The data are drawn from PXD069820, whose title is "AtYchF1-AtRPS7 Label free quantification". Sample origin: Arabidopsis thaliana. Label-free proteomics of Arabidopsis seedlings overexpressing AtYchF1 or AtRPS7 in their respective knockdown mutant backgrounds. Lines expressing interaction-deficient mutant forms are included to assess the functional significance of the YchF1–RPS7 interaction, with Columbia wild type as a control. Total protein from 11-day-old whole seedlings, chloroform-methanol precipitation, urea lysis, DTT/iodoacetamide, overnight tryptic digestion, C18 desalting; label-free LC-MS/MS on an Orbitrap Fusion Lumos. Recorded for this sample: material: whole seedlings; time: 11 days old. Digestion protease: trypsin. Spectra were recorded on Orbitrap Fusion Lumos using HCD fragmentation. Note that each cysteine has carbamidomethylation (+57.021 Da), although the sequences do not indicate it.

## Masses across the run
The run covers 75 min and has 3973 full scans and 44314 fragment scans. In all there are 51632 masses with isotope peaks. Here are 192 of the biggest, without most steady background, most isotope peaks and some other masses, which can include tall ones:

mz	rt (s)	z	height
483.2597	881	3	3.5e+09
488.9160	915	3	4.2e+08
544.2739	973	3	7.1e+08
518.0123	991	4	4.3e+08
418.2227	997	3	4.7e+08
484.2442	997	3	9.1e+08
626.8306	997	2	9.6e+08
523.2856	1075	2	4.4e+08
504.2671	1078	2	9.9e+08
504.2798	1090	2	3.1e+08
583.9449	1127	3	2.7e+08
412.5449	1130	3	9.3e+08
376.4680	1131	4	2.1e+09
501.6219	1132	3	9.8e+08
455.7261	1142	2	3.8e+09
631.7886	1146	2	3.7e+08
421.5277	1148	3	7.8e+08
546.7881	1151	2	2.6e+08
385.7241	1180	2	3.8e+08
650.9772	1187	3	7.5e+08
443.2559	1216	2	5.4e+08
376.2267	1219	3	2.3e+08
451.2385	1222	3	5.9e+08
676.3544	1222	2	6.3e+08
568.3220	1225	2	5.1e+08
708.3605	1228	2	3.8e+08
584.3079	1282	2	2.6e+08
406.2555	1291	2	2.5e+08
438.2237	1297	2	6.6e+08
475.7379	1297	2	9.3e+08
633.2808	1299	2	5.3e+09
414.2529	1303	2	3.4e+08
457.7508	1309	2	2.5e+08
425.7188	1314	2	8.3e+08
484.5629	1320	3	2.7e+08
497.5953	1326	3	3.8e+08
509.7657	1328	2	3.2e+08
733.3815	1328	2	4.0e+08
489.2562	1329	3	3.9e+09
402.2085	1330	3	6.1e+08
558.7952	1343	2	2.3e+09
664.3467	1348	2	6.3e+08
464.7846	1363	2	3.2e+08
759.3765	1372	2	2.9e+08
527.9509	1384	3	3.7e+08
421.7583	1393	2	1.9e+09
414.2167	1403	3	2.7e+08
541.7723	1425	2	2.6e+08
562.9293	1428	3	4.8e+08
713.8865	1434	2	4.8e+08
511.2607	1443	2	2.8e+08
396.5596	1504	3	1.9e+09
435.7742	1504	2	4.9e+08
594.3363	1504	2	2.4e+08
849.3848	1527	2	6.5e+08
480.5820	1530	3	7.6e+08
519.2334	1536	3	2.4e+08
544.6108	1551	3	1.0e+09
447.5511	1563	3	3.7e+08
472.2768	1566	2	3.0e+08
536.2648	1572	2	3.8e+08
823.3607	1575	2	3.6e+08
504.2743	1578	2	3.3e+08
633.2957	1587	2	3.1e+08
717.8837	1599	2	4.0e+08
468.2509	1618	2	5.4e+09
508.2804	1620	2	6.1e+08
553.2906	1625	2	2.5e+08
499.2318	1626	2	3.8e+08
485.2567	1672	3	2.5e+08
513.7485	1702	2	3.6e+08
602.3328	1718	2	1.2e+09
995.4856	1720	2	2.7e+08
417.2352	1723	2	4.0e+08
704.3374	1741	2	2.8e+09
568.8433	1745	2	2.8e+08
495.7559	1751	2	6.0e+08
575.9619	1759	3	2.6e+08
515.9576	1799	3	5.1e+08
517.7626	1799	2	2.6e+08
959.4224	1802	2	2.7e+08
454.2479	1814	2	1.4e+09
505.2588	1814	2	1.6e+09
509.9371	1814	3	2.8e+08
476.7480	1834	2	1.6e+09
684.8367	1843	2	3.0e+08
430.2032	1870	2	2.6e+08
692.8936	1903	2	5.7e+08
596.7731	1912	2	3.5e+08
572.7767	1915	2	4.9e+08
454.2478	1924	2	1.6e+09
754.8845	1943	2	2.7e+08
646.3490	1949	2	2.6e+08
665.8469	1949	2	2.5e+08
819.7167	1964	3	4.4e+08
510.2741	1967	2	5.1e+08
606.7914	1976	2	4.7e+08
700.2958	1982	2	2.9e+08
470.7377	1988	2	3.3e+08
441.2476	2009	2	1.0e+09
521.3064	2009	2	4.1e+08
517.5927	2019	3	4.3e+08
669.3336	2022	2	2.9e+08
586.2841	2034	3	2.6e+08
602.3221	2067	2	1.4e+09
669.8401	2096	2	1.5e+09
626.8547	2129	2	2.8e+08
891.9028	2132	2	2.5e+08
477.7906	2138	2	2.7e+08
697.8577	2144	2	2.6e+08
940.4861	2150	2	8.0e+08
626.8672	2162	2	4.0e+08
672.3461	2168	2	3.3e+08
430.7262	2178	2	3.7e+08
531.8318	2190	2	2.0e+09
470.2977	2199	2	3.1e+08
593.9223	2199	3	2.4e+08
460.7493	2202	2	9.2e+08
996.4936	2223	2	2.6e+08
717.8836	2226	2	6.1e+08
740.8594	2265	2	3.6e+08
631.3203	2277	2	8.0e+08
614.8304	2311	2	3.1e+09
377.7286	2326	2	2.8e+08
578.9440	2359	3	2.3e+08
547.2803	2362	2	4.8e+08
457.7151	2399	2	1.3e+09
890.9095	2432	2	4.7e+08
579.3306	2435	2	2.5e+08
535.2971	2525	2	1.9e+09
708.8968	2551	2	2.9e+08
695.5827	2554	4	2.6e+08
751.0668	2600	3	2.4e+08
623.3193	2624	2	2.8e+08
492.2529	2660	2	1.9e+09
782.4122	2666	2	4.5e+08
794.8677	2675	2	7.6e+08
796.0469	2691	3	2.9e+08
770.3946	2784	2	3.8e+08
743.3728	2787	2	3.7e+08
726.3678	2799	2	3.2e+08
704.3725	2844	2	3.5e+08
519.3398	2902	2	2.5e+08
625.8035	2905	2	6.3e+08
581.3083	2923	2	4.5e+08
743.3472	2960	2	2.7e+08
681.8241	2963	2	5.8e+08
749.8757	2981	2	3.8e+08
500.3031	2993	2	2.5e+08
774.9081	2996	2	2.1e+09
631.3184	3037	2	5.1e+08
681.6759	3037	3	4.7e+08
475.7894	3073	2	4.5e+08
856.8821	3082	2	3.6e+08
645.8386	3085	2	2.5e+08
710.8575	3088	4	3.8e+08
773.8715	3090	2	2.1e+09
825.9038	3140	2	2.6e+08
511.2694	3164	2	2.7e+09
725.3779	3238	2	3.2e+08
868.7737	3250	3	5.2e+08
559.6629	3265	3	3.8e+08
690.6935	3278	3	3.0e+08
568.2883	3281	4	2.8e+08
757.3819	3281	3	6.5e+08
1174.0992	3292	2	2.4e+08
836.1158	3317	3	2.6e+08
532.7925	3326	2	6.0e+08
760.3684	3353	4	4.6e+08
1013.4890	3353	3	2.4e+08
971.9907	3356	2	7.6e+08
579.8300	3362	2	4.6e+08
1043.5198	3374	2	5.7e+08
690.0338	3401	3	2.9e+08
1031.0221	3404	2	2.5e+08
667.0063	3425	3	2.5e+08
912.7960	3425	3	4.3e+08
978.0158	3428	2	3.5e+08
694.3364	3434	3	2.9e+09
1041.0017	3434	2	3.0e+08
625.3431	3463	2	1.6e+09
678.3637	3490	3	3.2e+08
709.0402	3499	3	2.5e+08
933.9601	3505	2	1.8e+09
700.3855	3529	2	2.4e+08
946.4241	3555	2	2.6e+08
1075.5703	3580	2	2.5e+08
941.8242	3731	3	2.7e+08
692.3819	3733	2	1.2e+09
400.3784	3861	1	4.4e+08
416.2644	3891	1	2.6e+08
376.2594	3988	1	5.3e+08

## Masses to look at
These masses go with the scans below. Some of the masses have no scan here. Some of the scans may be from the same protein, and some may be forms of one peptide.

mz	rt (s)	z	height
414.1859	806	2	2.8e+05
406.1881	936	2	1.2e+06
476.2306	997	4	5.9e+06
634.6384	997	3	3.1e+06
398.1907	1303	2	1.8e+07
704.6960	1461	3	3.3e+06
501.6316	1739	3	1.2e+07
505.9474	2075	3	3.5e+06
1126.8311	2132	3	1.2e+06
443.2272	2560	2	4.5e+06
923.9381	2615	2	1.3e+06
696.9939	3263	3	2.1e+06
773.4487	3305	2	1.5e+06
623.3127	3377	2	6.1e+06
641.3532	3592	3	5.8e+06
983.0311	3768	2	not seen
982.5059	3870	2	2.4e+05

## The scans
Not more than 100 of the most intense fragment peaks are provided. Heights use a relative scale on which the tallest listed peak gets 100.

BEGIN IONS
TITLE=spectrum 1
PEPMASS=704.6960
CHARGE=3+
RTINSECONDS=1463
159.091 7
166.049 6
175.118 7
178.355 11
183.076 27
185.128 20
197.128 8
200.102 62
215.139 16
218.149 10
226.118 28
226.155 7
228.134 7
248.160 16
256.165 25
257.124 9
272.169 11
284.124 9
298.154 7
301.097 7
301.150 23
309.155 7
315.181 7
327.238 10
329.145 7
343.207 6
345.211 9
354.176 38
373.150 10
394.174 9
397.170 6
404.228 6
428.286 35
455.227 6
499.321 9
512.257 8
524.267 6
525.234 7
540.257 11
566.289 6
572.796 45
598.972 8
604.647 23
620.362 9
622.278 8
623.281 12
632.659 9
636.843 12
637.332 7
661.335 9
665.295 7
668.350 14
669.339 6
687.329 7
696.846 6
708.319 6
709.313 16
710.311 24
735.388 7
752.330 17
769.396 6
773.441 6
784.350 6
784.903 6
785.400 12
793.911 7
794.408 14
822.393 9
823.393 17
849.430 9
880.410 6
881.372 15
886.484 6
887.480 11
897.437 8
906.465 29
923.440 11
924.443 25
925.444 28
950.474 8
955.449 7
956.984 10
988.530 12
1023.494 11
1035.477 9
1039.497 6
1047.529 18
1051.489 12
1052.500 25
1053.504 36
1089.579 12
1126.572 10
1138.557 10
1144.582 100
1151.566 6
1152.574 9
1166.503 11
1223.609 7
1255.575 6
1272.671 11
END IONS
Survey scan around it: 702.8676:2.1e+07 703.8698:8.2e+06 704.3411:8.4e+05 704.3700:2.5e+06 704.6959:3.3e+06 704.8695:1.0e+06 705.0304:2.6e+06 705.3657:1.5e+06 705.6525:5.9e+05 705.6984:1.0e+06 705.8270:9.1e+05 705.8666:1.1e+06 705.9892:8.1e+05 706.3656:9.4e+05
Fragment assignments:
248.160  y2 +TK
620.362  y6
735.388  y7 +D
950.474  y9 +SQ
1047.529  y10 +P
524.267  y10++
1144.582  y11 +P
572.796  y11++
1272.671  y12 +K
636.843  y12++
793.911  y14++ +QW
906.465  y16++ +PQ
604.647  y16+++
956.984  y17++ +T
200.102  b2 +AQ
301.150  b3 +T
1126.572  y11-H2O
784.903  y14-H2O++
785.400  y14-NH3++
849.430  y15-NH3++
183.076  b2-NH3
284.124  b3-NH3
822.393  b7-H2O
924.443  b17-NH3++
354.176  internal-PQQ
455.227  internal-QTPQ
540.257  internal-PQQW
668.350  internal-PQQWK
159.091  Imm-W
Peptide: AQTPQQWKPPSQDSATLTK, 99%

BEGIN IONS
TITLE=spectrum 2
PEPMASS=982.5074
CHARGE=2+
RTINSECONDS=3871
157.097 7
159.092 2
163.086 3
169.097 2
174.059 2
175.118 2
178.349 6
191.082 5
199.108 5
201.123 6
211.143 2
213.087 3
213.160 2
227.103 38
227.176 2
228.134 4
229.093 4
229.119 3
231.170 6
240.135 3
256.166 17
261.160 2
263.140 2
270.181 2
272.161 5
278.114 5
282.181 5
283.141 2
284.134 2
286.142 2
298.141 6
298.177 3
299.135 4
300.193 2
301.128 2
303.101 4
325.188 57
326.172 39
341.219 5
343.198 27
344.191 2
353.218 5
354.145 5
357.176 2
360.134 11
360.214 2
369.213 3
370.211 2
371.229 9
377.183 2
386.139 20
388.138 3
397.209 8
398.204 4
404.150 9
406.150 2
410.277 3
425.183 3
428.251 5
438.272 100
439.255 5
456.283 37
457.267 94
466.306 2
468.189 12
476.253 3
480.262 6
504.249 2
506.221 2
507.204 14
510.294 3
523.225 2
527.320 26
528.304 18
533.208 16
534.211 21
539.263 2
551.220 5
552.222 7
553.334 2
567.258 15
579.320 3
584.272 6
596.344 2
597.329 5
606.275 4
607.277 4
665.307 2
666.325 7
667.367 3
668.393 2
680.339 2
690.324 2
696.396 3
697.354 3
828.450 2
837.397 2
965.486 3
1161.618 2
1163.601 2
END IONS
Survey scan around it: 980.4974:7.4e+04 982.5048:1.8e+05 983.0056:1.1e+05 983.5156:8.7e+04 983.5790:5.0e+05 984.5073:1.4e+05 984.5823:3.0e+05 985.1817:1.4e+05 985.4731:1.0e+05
Fragment assignments:
360.214  y3 +DLL
828.450  y8
191.082  b1 +[Carbamyl]-F
354.145  b2 +Y
468.189  b3 +N
567.258  b4 +V
666.325  b5 +V
227.176  y2-H2O
163.086  a1
539.263  a4
Peptide: [Carbamyl]-FYNVVVEELPSNVADLL, 40%

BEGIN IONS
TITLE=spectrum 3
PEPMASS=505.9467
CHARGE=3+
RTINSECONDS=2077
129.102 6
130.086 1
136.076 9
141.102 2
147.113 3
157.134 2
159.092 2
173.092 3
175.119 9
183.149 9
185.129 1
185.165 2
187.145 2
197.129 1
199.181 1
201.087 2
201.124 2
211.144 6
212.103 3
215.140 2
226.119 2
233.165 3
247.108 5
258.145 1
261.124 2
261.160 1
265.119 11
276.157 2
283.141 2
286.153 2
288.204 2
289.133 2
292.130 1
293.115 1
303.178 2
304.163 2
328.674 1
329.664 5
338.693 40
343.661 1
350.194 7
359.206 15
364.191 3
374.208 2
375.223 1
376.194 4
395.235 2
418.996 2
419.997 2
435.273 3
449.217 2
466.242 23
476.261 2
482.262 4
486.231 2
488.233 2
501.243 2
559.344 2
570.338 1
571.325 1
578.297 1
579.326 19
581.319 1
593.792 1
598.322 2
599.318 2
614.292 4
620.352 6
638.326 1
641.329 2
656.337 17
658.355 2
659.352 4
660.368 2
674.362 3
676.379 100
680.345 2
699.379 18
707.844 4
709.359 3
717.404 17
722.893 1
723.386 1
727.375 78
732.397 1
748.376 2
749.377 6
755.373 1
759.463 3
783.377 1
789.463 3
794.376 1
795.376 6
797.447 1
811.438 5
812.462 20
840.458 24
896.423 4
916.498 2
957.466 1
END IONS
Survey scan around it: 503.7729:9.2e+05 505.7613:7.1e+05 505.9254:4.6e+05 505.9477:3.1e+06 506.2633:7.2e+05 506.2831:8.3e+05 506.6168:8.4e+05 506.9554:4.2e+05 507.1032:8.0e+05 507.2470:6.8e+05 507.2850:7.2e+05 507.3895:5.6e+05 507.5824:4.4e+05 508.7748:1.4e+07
Fragment assignments:
175.119  y1 +R
303.178  y2 +Q
466.242  y3 +Y
579.326  y4 +L
676.379  y5 +P
338.693  y5++
789.463  y6 +L
395.235  y6++
286.153  b2 +ER
486.231  b4 +EA
599.318  b5 +L
656.337  b6 +G
328.674  b6++
727.375  b7 +A
364.191  b7++
840.458  b8 +L
449.217  y3-NH3
659.352  y5-NH3
638.326  b6-H2O
709.359  b7-H2O
598.322  b11-H2O++
571.325  a5
699.379  a7
812.462  a8
157.134  internal-AL-CO
173.092  internal-EA-CO
183.149  internal-LP-CO
185.129  internal-AL
201.087  internal-EA
211.144  internal-LP
292.130  internal-YQ
374.208  internal-PLY
136.076  Imm-Y
Peptide: EREALGALPLYQR, 99%

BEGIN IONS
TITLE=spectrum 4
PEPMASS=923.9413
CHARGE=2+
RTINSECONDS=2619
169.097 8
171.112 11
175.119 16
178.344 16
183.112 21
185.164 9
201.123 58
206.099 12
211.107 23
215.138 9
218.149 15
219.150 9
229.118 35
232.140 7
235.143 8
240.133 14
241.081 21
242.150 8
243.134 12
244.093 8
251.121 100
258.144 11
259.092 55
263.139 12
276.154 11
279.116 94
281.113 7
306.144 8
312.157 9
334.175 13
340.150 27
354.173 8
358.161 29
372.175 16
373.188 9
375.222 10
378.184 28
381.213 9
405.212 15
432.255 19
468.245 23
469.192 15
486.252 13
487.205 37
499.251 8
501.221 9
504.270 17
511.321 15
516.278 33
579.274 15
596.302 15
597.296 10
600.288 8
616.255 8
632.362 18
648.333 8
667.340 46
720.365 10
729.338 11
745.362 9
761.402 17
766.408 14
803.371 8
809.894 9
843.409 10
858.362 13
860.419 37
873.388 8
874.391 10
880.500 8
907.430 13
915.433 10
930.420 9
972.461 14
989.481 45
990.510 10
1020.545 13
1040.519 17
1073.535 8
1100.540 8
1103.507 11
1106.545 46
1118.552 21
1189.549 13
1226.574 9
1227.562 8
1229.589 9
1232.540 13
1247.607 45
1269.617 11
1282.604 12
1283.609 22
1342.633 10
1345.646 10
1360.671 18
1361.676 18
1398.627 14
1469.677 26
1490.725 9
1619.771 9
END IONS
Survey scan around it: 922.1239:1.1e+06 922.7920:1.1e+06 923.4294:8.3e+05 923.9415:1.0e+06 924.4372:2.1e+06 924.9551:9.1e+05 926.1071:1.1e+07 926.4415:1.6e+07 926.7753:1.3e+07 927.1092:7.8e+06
Fragment assignments:
276.154  y2 +EK
375.222  y3 +V
504.270  y4 +E
632.362  y5 +K
761.402  y6 +E
1118.552  y9 +EEV
1247.607  y10 +E
1360.671  y11 +I
745.362  y12++ +E
809.894  y13++ +E
229.118  b2 +EV
358.161  b3 +E
487.205  b4 +E
600.288  b5 +I
729.338  b6 +E
858.362  b7 +E
258.144  y2-H2O
486.252  y4-H2O
1100.540  y9-H2O
1229.589  y10-H2O
211.107  b2-H2O
340.150  b3-H2O
469.192  b4-H2O
201.123  a2
915.433  parent-NH3++
372.175  internal-EEI
501.221  internal-EEIE
1361.676  y11 isotope
Peptide: EVEEIEEEVEKEVEK, 99%
Likely also present: MFVADGGECLVAQSYAK (2+, m/z 923.43): y2 218.149, b2 279.116, b3 378.184, y3 381.213, y4 468.245, y5 596.302, y6 667.340, y7 766.408, y12 1282.604

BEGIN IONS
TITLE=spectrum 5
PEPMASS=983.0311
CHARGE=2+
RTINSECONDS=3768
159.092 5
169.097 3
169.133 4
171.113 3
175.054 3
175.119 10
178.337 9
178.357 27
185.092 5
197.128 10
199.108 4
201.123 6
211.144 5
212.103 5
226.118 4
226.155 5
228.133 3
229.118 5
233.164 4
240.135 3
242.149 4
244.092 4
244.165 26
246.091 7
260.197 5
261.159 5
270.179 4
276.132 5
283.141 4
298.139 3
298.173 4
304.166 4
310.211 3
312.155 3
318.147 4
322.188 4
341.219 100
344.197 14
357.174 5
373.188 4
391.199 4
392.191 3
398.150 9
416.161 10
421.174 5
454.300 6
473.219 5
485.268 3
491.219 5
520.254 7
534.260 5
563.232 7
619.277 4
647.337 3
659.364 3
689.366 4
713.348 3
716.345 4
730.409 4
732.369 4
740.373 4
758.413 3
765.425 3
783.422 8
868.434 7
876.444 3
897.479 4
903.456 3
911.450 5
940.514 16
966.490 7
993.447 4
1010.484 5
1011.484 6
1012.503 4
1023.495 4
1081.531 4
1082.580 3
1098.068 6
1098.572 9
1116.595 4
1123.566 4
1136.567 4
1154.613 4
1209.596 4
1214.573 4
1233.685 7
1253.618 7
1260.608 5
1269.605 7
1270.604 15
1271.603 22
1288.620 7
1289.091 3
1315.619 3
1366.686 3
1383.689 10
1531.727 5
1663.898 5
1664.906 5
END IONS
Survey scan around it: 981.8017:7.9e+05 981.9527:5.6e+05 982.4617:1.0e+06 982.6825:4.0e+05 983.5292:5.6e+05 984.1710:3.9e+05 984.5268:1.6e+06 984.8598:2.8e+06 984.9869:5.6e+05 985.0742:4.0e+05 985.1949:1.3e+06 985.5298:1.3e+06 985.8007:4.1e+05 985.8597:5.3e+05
Fragment assignments:
244.165  y2 +PK
341.219  y3 +P
454.300  y4 +L
1233.685  y10
491.219  b4
619.277  b5 +Q
732.369  b6 +I
1270.604  b10
226.155  y2-H2O
473.219  b4-H2O
993.447  b8-NH3
357.174  internal-DQI
391.199  internal-FKD
485.268  internal-KDQI
1271.603  b10 isotope
Peptide: [Carbamyl]-GFKDQIYDIFQLLPPK, 35%

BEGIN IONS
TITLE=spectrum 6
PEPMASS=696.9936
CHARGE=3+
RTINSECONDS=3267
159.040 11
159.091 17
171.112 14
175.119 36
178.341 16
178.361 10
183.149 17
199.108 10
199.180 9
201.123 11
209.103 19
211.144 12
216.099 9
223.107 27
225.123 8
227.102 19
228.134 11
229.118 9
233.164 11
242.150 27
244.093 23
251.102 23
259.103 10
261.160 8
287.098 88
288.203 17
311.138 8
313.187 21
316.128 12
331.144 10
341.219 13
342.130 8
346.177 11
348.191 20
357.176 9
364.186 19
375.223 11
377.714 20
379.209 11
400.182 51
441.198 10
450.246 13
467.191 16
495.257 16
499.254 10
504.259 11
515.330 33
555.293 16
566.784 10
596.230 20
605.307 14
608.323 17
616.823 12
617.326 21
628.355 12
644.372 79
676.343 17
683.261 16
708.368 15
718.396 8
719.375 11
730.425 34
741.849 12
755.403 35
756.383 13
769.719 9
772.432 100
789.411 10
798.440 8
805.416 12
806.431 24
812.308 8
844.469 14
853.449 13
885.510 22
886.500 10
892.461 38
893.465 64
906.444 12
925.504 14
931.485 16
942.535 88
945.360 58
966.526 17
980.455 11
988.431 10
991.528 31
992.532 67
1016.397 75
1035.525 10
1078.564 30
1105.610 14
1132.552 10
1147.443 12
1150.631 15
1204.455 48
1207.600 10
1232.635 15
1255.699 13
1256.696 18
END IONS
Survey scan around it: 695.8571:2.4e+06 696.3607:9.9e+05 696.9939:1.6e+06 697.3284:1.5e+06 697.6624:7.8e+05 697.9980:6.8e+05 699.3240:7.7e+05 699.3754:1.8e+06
Fragment assignments:
175.119  y1 +R
288.203  y2 +L
515.330  y4 +NL
644.372  y5 +E
772.432  y6 +Q
885.510  y7 +L
942.535  y8 +G
467.191  b4
596.230  b5 +E
683.261  b6 +S
342.130  b6++
945.360  b8 +FD
1016.397  b9 +A
1147.443  b10 +M
1204.455  b11 +G
755.403  y6-NH3
377.714  y6-H2O++
925.504  y8-NH3
341.219  internal-NLL
357.176  internal-ENL
Peptide: DDVHESFDAMGLQENLLR, 99%

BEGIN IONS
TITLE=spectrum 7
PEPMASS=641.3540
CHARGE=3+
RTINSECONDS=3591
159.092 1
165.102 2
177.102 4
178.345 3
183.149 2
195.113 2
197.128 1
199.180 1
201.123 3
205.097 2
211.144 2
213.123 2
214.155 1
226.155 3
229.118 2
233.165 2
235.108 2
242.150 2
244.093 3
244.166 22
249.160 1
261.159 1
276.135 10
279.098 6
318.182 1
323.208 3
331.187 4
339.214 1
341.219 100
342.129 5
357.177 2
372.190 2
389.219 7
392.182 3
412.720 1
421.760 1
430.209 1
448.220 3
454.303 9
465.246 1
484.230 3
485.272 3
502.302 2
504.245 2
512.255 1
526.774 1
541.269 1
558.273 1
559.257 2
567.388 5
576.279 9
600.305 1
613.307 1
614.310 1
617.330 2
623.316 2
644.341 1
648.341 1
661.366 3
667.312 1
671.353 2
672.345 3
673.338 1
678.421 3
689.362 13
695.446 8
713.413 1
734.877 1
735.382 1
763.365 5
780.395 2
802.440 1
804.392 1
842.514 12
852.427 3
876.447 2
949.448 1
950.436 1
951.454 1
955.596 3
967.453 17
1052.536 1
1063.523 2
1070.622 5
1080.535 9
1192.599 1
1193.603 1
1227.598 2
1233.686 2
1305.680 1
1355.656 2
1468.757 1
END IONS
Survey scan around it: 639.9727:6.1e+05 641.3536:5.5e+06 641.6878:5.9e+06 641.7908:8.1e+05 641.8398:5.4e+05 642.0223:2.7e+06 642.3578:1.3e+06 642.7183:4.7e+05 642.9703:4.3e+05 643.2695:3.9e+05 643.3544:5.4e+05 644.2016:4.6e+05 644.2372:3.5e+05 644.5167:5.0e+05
Fragment assignments:
244.166  y2 +PK
341.219  y3 +P
454.303  y4 +L
567.388  y5 +L
695.446  y6 +Q
842.514  y7 +F
421.760  y7++
955.596  y8 +I
1070.622  y9 +D
1233.686  y10 +Y
205.097  b2 +GF
448.220  b4 +KD
576.279  b5 +Q
689.362  b6 +I
852.427  b7 +Y
967.453  b8 +D
484.230  b8++
1080.535  b9 +I
1227.598  b10 +F
614.310  b10++
1355.656  b11 +Q
1468.757  b12 +L
734.877  b12++
226.155  y2-H2O
323.208  y3-H2O
678.421  y6-NH3
430.209  b4-H2O
558.273  b5-H2O
559.257  b5-NH3
671.353  b6-H2O
949.448  b8-H2O
177.102  a2
661.366  a6
1052.536  a9
183.149  internal-LP-CO
195.113  internal-PP
201.123  internal-DI-CO
211.144  internal-LP
214.155  internal-QI-CO
229.118  internal-DI
233.165  internal-IF-CO
242.150  internal-QI
244.093  internal-DQ
261.159  internal-IF
276.135  internal-FQ
279.098  internal-YD
357.177  internal-DQI
372.190  internal-KDQ
389.219  internal-IFQ
392.182  internal-IYD
485.272  internal-KDQI
502.302  internal-IFQL
504.245  internal-DIFQ
735.382  b12++ isotope
Peptide: GFKDQIYDIFQLLPPK, 99%

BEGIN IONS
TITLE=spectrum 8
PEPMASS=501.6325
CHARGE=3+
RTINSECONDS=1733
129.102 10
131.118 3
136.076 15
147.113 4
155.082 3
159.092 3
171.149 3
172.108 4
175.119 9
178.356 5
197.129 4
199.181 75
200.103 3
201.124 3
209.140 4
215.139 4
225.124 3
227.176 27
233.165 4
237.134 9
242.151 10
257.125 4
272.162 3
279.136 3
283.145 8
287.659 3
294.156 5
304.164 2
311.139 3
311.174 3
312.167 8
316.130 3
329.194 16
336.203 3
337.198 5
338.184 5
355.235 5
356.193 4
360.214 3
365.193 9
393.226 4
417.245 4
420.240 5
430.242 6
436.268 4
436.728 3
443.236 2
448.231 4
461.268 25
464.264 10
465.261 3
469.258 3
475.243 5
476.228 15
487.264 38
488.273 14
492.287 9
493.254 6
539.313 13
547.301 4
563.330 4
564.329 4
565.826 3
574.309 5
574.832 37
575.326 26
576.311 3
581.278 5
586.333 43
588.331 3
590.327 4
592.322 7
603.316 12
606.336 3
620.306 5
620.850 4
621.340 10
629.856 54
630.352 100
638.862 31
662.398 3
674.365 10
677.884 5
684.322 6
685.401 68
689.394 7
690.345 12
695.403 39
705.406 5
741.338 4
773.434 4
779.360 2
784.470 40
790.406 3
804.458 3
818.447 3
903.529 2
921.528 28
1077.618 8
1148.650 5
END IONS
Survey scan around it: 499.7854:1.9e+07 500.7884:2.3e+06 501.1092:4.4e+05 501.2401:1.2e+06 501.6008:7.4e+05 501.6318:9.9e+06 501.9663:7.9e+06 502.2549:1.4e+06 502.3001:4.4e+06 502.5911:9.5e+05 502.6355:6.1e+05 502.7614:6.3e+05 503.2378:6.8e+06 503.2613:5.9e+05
Fragment assignments:
175.119  y1 +R
329.194  y3 +PG
430.242  y4 +T
487.264  y5 +G
586.333  y6 +V
685.401  y7 +V
784.470  y8 +V
921.528  y9 +H
461.268  y9++
1077.618  y11 +GV
539.313  y11++
1148.650  y12 +A
574.832  y12++
638.862  y13++ +Q
695.403  y14++ +L
227.176  b2 +IL
355.235  b3 +Q
360.214  b7++
312.167  y3-NH3
469.258  y5-H2O
565.826  y12-H2O++
629.856  y13-H2O++
630.352  y13-NH3++
199.181  a2
155.082  internal-PG
172.108  internal-QA-CO
200.103  internal-QA
209.140  internal-VH-CO
237.134  internal-VH
242.151  internal-LQ
257.125  internal-QAG
294.156  internal-GVH
336.203  internal-VHV
356.193  internal-QAGV
365.193  internal-AGVH
393.226  internal-GVHV
Peptide: ILQAGVHVVVGTPGR, 99%

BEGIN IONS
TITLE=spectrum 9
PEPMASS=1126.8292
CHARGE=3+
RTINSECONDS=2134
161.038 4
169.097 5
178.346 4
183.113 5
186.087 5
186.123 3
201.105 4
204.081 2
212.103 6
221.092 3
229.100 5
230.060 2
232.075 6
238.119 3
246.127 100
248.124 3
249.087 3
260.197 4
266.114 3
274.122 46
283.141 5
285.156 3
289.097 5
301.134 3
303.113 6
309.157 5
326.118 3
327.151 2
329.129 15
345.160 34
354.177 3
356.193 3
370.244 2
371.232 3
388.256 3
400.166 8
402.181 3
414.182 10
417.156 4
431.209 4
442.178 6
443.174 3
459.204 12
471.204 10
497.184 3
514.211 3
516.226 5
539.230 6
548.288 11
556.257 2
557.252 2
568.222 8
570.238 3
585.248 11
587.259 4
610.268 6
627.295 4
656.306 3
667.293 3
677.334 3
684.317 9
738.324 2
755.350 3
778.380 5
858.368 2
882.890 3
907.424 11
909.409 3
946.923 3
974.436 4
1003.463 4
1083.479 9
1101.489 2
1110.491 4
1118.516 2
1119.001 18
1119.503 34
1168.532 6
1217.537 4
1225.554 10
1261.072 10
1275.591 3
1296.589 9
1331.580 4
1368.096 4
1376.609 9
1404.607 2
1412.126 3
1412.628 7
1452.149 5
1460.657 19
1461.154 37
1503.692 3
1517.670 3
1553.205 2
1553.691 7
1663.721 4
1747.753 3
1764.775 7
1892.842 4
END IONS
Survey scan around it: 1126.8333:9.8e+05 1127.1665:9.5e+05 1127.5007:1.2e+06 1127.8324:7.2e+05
Fragment assignments:
260.197  y2 +IK
388.256  y3 +Q
548.288  y4 +C
677.334  y5 +E
778.380  y6 +T
907.424  y7 +E
1119.503  y9 +PD
1503.692  y12 +NNR
1663.721  y13 +C
1764.775  y14 +T
882.890  y14++
1892.842  y15 +Q
946.923  y15++
1003.463  y16++ +L
1083.479  y17++ +C
1119.001  y18++ +A
1168.532  y19++ +V
1225.554  y20++ +N
1261.072  y21++ +A
1296.589  y22++ +A
1376.609  y23++ +C
1412.126  y24++ +A
1460.657  y25++ +P
1517.670  y26++ +N
1553.205  y27++ +A
274.122  b2 +CI
345.160  b3 +A
459.204  b4 +N
556.257  b5 +P
627.295  b6 +A
858.368  b8 +CA
370.244  y3-H2O
371.232  y3-NH3
1101.489  y9-H2O
1747.753  y14-NH3
1110.491  y18-NH3++
1368.096  y23-NH3++
1452.149  y25-NH3++
327.151  b3-H2O
442.178  b4-NH3
539.230  b5-NH3
610.268  b6-NH3
246.127  a2
431.209  a4
169.097  internal-PA
186.087  internal-AN
204.081  internal-AC-CO
212.103  internal-NP
232.075  internal-AC
283.141  internal-ANP
285.156  internal-ANV
289.097  internal-CQ
303.113  internal-ACA
329.129  internal-PAC
354.177  internal-ANPA
356.193  internal-AANV
400.166  internal-PACA
402.181  internal-CLQ
417.156  internal-CAAN
443.174  internal-NPAC
471.204  internal-PACAA
585.248  internal-PACAAN
1412.628  y24++ isotope
1461.154  y25++ isotope
Peptide: CIANPACAANVACLQTCNNRPDETECQIK, 99%

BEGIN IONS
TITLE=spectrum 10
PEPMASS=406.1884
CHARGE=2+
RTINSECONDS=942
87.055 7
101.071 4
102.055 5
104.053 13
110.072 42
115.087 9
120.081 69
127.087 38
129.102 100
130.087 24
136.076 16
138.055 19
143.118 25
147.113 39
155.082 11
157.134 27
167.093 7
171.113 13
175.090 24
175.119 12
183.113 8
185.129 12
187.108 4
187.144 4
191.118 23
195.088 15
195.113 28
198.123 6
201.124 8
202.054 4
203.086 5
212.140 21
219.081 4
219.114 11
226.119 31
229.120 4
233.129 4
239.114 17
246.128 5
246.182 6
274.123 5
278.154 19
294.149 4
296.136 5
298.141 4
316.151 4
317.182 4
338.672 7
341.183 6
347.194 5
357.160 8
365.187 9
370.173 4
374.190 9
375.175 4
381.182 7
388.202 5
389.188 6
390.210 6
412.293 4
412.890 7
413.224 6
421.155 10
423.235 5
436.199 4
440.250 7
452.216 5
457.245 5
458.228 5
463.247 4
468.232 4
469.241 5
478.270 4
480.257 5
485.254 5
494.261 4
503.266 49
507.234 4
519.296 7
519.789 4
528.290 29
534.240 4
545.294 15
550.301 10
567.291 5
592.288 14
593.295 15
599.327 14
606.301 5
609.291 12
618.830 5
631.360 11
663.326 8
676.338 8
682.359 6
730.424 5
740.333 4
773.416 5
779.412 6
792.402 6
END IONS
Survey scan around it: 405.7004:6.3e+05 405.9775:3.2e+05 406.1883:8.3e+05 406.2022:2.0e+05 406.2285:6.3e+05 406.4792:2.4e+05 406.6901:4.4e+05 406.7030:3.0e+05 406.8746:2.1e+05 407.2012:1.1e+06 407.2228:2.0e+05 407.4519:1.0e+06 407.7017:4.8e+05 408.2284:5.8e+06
Fragment assignments:
147.113  y1 +K
278.154  y2 +M
365.187  y3 +S
478.270  y4 +L
593.295  y5 +D
740.333  y6 +M[Oxidation]
219.081  b2 +AM[Oxidation]
129.102  y1-H2O
130.087  y1-NH3
676.338  y6-CH4SO
155.082  b2-CH4SO
374.190  parent-CH4SO++
104.053  Imm-M
Peptide: AM[Oxidation]DLSMK, 65% or AMDLSM[Oxidation]K, 20%
Too few site-determining ions to place the modification firmly.

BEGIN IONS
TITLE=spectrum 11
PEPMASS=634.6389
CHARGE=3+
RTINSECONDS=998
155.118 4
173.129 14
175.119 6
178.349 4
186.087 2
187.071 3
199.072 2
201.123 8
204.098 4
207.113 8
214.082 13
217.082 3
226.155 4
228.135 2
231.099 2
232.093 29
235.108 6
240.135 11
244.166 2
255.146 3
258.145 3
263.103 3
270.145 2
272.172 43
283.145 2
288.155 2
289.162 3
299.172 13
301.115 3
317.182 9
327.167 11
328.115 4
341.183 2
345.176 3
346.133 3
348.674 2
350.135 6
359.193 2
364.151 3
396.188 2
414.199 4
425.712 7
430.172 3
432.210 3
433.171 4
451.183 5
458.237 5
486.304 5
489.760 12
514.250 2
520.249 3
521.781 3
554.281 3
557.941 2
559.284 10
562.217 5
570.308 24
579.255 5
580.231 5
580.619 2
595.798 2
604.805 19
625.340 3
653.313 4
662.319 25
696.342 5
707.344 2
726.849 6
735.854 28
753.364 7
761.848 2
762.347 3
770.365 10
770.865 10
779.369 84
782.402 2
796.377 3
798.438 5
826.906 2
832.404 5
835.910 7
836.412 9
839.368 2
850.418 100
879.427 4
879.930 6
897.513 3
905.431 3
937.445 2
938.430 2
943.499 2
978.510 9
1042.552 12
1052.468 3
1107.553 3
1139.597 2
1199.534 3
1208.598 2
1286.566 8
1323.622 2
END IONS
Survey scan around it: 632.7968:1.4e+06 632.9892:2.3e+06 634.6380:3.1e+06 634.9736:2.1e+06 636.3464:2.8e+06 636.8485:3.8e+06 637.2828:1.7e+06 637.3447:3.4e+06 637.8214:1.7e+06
Fragment assignments:
175.119  y1 +R
272.172  y2 +P
458.237  y4 +GE
559.284  y5 +T
696.342  y6 +H
348.674  y6++
753.364  y7 +G
850.418  y8 +P
425.712  y8++
978.510  y9 +K
489.760  y9++
1107.553  y10 +E
554.281  y10++
1208.598  y11 +T
604.805  y11++
1323.622  y12 +D
662.319  y12++
735.854  y13++ +F
779.369  y14++ +S
835.910  y15++ +I
879.427  y16++ +S
232.093  b3 +SGS
345.176  b4 +I
432.210  b5 +S
255.146  y2-NH3
832.404  y8-H2O
595.798  y11-H2O++
653.313  y12-H2O++
726.849  y13-H2O++
770.365  y14-H2O++
826.906  y15-H2O++
214.082  b3-H2O
327.167  b4-H2O
414.199  b5-H2O
204.098  a3
317.182  a4
173.129  internal-SI-CO
187.071  internal-GE
199.072  internal-DT-H2O
201.123  internal-SI
207.113  internal-SF-CO
217.082  internal-DT
226.155  internal-KP
231.099  internal-TE
235.108  internal-SF
240.135  internal-EK-H2O
258.145  internal-EK
263.103  internal-FD
270.145  internal-SIS-H2O
288.155  internal-SIS
341.183  internal-TEK-H2O
350.135  internal-SFD
359.193  internal-TEK
364.151  internal-FDT
451.183  internal-SFDT
579.255  internal-PGHTGE
770.865  y14-H2O++ isotope
836.412  y15++ isotope
879.930  y16++ isotope
Peptide: SGSISFDTEKPGHTGEPR, 99%

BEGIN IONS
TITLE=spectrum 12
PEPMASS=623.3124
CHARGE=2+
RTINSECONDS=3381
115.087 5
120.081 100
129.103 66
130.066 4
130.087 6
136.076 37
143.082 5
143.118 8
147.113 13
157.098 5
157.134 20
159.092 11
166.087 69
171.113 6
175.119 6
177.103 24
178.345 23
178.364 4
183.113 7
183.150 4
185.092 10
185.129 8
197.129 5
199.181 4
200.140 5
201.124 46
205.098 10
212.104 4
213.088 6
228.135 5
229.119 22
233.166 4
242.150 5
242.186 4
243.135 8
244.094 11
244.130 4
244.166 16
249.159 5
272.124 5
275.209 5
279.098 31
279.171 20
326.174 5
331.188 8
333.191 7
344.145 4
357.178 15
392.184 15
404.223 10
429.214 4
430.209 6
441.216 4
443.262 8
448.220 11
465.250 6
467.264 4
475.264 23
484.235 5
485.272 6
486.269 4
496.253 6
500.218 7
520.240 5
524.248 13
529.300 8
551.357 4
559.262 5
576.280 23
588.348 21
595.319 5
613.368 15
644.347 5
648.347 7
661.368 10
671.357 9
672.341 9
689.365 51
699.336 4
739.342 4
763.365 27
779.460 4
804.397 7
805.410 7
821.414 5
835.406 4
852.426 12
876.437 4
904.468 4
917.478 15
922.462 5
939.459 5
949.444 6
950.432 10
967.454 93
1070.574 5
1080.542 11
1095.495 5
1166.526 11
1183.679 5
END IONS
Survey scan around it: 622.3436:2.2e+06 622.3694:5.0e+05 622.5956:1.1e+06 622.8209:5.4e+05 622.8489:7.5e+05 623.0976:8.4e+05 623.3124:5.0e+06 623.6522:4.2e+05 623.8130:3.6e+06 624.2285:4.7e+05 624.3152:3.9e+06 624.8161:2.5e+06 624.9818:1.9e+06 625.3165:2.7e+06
Compared with scan 7, the neutral mass is about 676.43 Da lighter. Shared peaks include scan 7's b2, b4, b5, b6, b7, b8, b8++ and b9. Moved by the same mass: scan 7's y7 to 166.087 (y1 here), y8 to 279.171 (y2 here).
Fragment assignments:
166.087  y1 +F
279.171  y2 +I
205.098  b2 +GF
333.191  b3 +K
448.220  b4 +D
576.280  b5 +Q
689.365  b6 +I
852.426  b7 +Y
967.454  b8 +D
484.235  b8++
1080.542  b9 +I
430.209  b4-H2O
671.357  b6-H2O
672.341  b6-NH3
835.406  b7-NH3
949.444  b8-H2O
950.432  b8-NH3
177.103  a2
661.368  a6
939.459  a8
201.124  internal-DI-CO
229.119  internal-DI
242.150  internal-QI
244.094  internal-DQ
244.130  internal-KD
279.098  internal-YD
357.178  internal-DQI
392.184  internal-IYD
485.272  internal-KDQI
520.240  internal-DQIY
120.081  Imm-F
136.076  Imm-Y
Peptide: GFKDQIYDIF, 99%

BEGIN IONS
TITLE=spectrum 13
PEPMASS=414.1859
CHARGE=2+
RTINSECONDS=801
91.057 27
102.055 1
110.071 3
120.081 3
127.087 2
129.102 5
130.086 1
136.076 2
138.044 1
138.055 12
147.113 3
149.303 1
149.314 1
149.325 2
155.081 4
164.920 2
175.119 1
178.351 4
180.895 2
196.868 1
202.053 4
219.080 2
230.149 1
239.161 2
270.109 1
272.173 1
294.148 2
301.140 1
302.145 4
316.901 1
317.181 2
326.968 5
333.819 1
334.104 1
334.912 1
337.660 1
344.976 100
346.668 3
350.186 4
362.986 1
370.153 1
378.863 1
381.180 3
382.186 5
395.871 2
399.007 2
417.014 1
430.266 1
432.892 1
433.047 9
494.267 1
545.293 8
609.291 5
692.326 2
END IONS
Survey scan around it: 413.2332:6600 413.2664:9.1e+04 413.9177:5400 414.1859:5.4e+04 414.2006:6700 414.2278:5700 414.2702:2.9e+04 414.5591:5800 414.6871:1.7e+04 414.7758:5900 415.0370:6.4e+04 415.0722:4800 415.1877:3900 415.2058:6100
Fragment assignments:
147.113  y1 +K
294.148  y2 +M[Oxidation]
381.180  y3 +S
494.267  y4 +L
609.291  y5 +D
219.080  b2 +AM[Oxidation]
334.104  b3 +D
129.102  y1-H2O
130.086  y1-NH3
230.149  y2-CH4SO
317.181  y3-CH4SO
430.266  y4-CH4SO
545.293  y5-CH4SO
692.326  y6-CH4SO
370.153  y6-NH3++
155.081  b2-CH4SO
270.109  b3-CH4SO
382.186  parent-CH4SO++
Peptide: AM[Oxidation]DLSM[Oxidation]K, 90%

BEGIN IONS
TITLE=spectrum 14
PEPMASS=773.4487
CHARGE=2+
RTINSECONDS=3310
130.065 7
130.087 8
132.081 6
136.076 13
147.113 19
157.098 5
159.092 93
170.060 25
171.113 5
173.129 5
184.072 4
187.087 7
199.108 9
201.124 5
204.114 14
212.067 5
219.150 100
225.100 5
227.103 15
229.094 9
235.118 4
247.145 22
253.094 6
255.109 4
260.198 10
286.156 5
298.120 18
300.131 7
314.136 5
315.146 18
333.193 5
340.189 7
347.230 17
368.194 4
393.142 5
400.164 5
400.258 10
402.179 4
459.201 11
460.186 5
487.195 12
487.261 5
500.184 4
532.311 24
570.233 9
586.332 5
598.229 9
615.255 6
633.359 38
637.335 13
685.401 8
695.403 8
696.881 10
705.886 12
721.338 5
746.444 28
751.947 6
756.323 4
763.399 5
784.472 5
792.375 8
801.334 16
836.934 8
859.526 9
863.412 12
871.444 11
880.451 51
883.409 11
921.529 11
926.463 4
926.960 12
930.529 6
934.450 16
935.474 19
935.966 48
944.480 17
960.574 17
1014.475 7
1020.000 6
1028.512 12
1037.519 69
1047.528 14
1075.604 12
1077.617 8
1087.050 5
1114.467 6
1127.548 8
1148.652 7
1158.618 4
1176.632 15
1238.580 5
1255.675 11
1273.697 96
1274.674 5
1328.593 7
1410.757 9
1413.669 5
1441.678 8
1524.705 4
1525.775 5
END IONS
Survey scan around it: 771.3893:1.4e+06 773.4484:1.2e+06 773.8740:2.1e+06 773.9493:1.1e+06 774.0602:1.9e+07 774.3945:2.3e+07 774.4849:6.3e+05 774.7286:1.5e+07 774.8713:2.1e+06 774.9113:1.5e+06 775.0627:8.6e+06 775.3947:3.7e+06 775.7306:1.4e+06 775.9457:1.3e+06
Fragment assignments:
487.261  y5
586.332  y6 +V
685.401  y7 +V
784.472  y8 +V
921.529  y9 +H
1077.617  y11 +GV
1148.652  y12 +A
695.403  y14++ +LQ
157.098  b1 +[Carbamyl]-I
960.574  b9
Peptide: [Carbamyl]-ILQAGVHVVVGTPGR, 40%

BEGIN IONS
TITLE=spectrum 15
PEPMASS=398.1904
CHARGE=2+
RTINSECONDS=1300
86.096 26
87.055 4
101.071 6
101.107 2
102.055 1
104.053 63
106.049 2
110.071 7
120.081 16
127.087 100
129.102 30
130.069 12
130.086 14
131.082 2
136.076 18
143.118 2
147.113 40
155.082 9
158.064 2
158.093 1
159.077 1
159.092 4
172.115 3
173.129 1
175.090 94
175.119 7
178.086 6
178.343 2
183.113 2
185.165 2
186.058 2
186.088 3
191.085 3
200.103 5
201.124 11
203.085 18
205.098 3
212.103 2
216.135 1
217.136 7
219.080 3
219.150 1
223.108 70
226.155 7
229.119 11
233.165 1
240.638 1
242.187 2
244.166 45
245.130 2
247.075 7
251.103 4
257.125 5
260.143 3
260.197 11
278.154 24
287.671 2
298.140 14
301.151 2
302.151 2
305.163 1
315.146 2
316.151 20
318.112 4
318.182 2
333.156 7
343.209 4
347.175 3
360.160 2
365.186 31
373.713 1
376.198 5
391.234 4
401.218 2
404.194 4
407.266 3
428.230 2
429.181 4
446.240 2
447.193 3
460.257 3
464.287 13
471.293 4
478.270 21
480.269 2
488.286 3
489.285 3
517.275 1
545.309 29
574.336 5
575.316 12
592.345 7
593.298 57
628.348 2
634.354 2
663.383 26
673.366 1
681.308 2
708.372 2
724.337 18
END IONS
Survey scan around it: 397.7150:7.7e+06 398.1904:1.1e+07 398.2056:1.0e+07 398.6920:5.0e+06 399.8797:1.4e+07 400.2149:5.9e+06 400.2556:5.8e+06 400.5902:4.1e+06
Fragment assignments:
147.113  y1 +K
278.154  y2 +M
365.186  y3 +S
478.270  y4 +L
593.298  y5 +D
724.337  y6 +M
203.085  b2 +AM
318.112  b3 +D
129.102  y1-H2O
130.086  y1-NH3
260.143  y2-H2O
347.175  y3-H2O
460.257  y4-H2O
175.090  a2
298.140  internal-DLS-H2O
316.151  internal-DLS
360.160  internal-MDL
447.193  internal-MDLS
86.096  Imm-L/I
101.107  Imm-K
104.053  Imm-M
Peptide: AMDLSMK, 99%
Likely also present: SYGPFPK (2+, m/z 398.21): y2 244.166, b2 251.103, y3 391.234, y4 488.286, y5 545.309, y6 708.372

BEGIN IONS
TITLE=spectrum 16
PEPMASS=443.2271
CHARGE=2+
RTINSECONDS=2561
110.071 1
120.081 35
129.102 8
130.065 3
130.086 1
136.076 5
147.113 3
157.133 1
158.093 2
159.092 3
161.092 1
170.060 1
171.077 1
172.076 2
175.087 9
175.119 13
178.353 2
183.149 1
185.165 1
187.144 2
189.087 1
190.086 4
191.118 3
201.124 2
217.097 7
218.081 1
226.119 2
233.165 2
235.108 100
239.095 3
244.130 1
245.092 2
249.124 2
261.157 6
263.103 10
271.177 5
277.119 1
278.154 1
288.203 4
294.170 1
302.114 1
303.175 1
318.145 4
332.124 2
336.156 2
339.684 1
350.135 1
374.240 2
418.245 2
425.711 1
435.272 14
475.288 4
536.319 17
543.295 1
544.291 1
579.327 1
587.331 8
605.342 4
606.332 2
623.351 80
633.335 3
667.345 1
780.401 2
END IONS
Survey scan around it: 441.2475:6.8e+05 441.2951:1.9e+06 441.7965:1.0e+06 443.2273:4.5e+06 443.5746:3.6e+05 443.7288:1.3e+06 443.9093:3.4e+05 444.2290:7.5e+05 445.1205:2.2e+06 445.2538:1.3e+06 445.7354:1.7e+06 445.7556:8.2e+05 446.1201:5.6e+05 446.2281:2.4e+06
Fragment assignments:
175.119  y1 +R
288.203  y2 +I
435.272  y3 +F
536.319  y4 +T
623.351  y5 +S
263.103  b2 +DF
350.135  b3 +S
158.093  y1-NH3
271.177  y2-NH3
418.245  y3-NH3
605.342  y5-H2O
303.175  y5-H2O++
245.092  b2-H2O
332.124  b3-H2O
235.108  a2
161.092  internal-ST-CO
171.077  internal-ST-H2O
189.087  internal-ST
249.124  internal-TF
318.145  internal-FST-H2O
336.156  internal-FST
120.081  Imm-F
Peptide: DFSTFIR, 99%

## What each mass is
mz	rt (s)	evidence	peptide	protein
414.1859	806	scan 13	AM[Oxidation]DLSM[Oxidation]K	QCR7-1 (or a close relative)
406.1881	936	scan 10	AM[Oxidation]DLSMK (site uncertain)	QCR7-1 (or a close relative)
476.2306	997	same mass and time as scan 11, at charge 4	SGSISFDTEKPGHTGEPR	hypothetical protein (A0A7G2F177)
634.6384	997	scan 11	SGSISFDTEKPGHTGEPR	hypothetical protein (A0A7G2F177)
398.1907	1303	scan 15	AMDLSMK	QCR7-1 (or a close relative)
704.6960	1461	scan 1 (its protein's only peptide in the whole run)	AQTPQQWKPPSQDSATLTK	BOLA2 (rests on one peptide)
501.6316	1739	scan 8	ILQAGVHVVVGTPGR	EIF4A1 (or a close relative)
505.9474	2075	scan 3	EREALGALPLYQR	QCR7-1 (or a close relative)
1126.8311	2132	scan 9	CIANPACAANVACLQTCNNRPDETECQIK	VDE1
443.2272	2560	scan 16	DFSTFIR	VDE1
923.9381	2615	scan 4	EVEEIEEEVEKEVEK	VDE1
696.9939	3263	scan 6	DDVHESFDAMGLQENLLR	EIF4A1
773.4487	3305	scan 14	[Carbamyl]-ILQAGVHVVVGTPGR (only a guess)	EIF4A1 (or a close relative), if the peptide is right
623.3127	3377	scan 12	GFKDQIYDIF	EIF4A1 (or a close relative)
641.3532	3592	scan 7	GFKDQIYDIFQLLPPK	EIF4A1 (or a close relative)
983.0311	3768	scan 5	[Carbamyl]-GFKDQIYDIFQLLPPK (only a guess)	EIF4A1 (or a close relative), if the peptide is right
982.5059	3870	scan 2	[Carbamyl]-FYNVVVEELPSNVADLL (only a guess)	EIF4A1 (or a close relative), if the peptide is right

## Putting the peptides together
- Scans 3, 10, 13 and 15: 2 peptides of Cytochrome b-c1 complex subunit 7-1, mitochondrial (QCR7-1, Q9SUU5). These scans cover residues 69-75 and 107-119 of its 122 residues. Each could also come from a close relative.
- Scans 4, 9 and 16: 3 peptides of Violaxanthin de-epoxidase, chloroplastic (VDE1, Q39249). These scans cover residues 134-162, 351-357 and 386-400 of its 462 residues.
- Scans 6, 7, 8 and 12: 4 peptides of Eukaryotic initiation factor 4A-1 (EIF4A1, P41376). These scans cover residues 35-52, 153-167 and 197-212 of its 412 residues. 3 of the peptides could also come from a close relative. Scans 2, 5 and 14 may belong here too.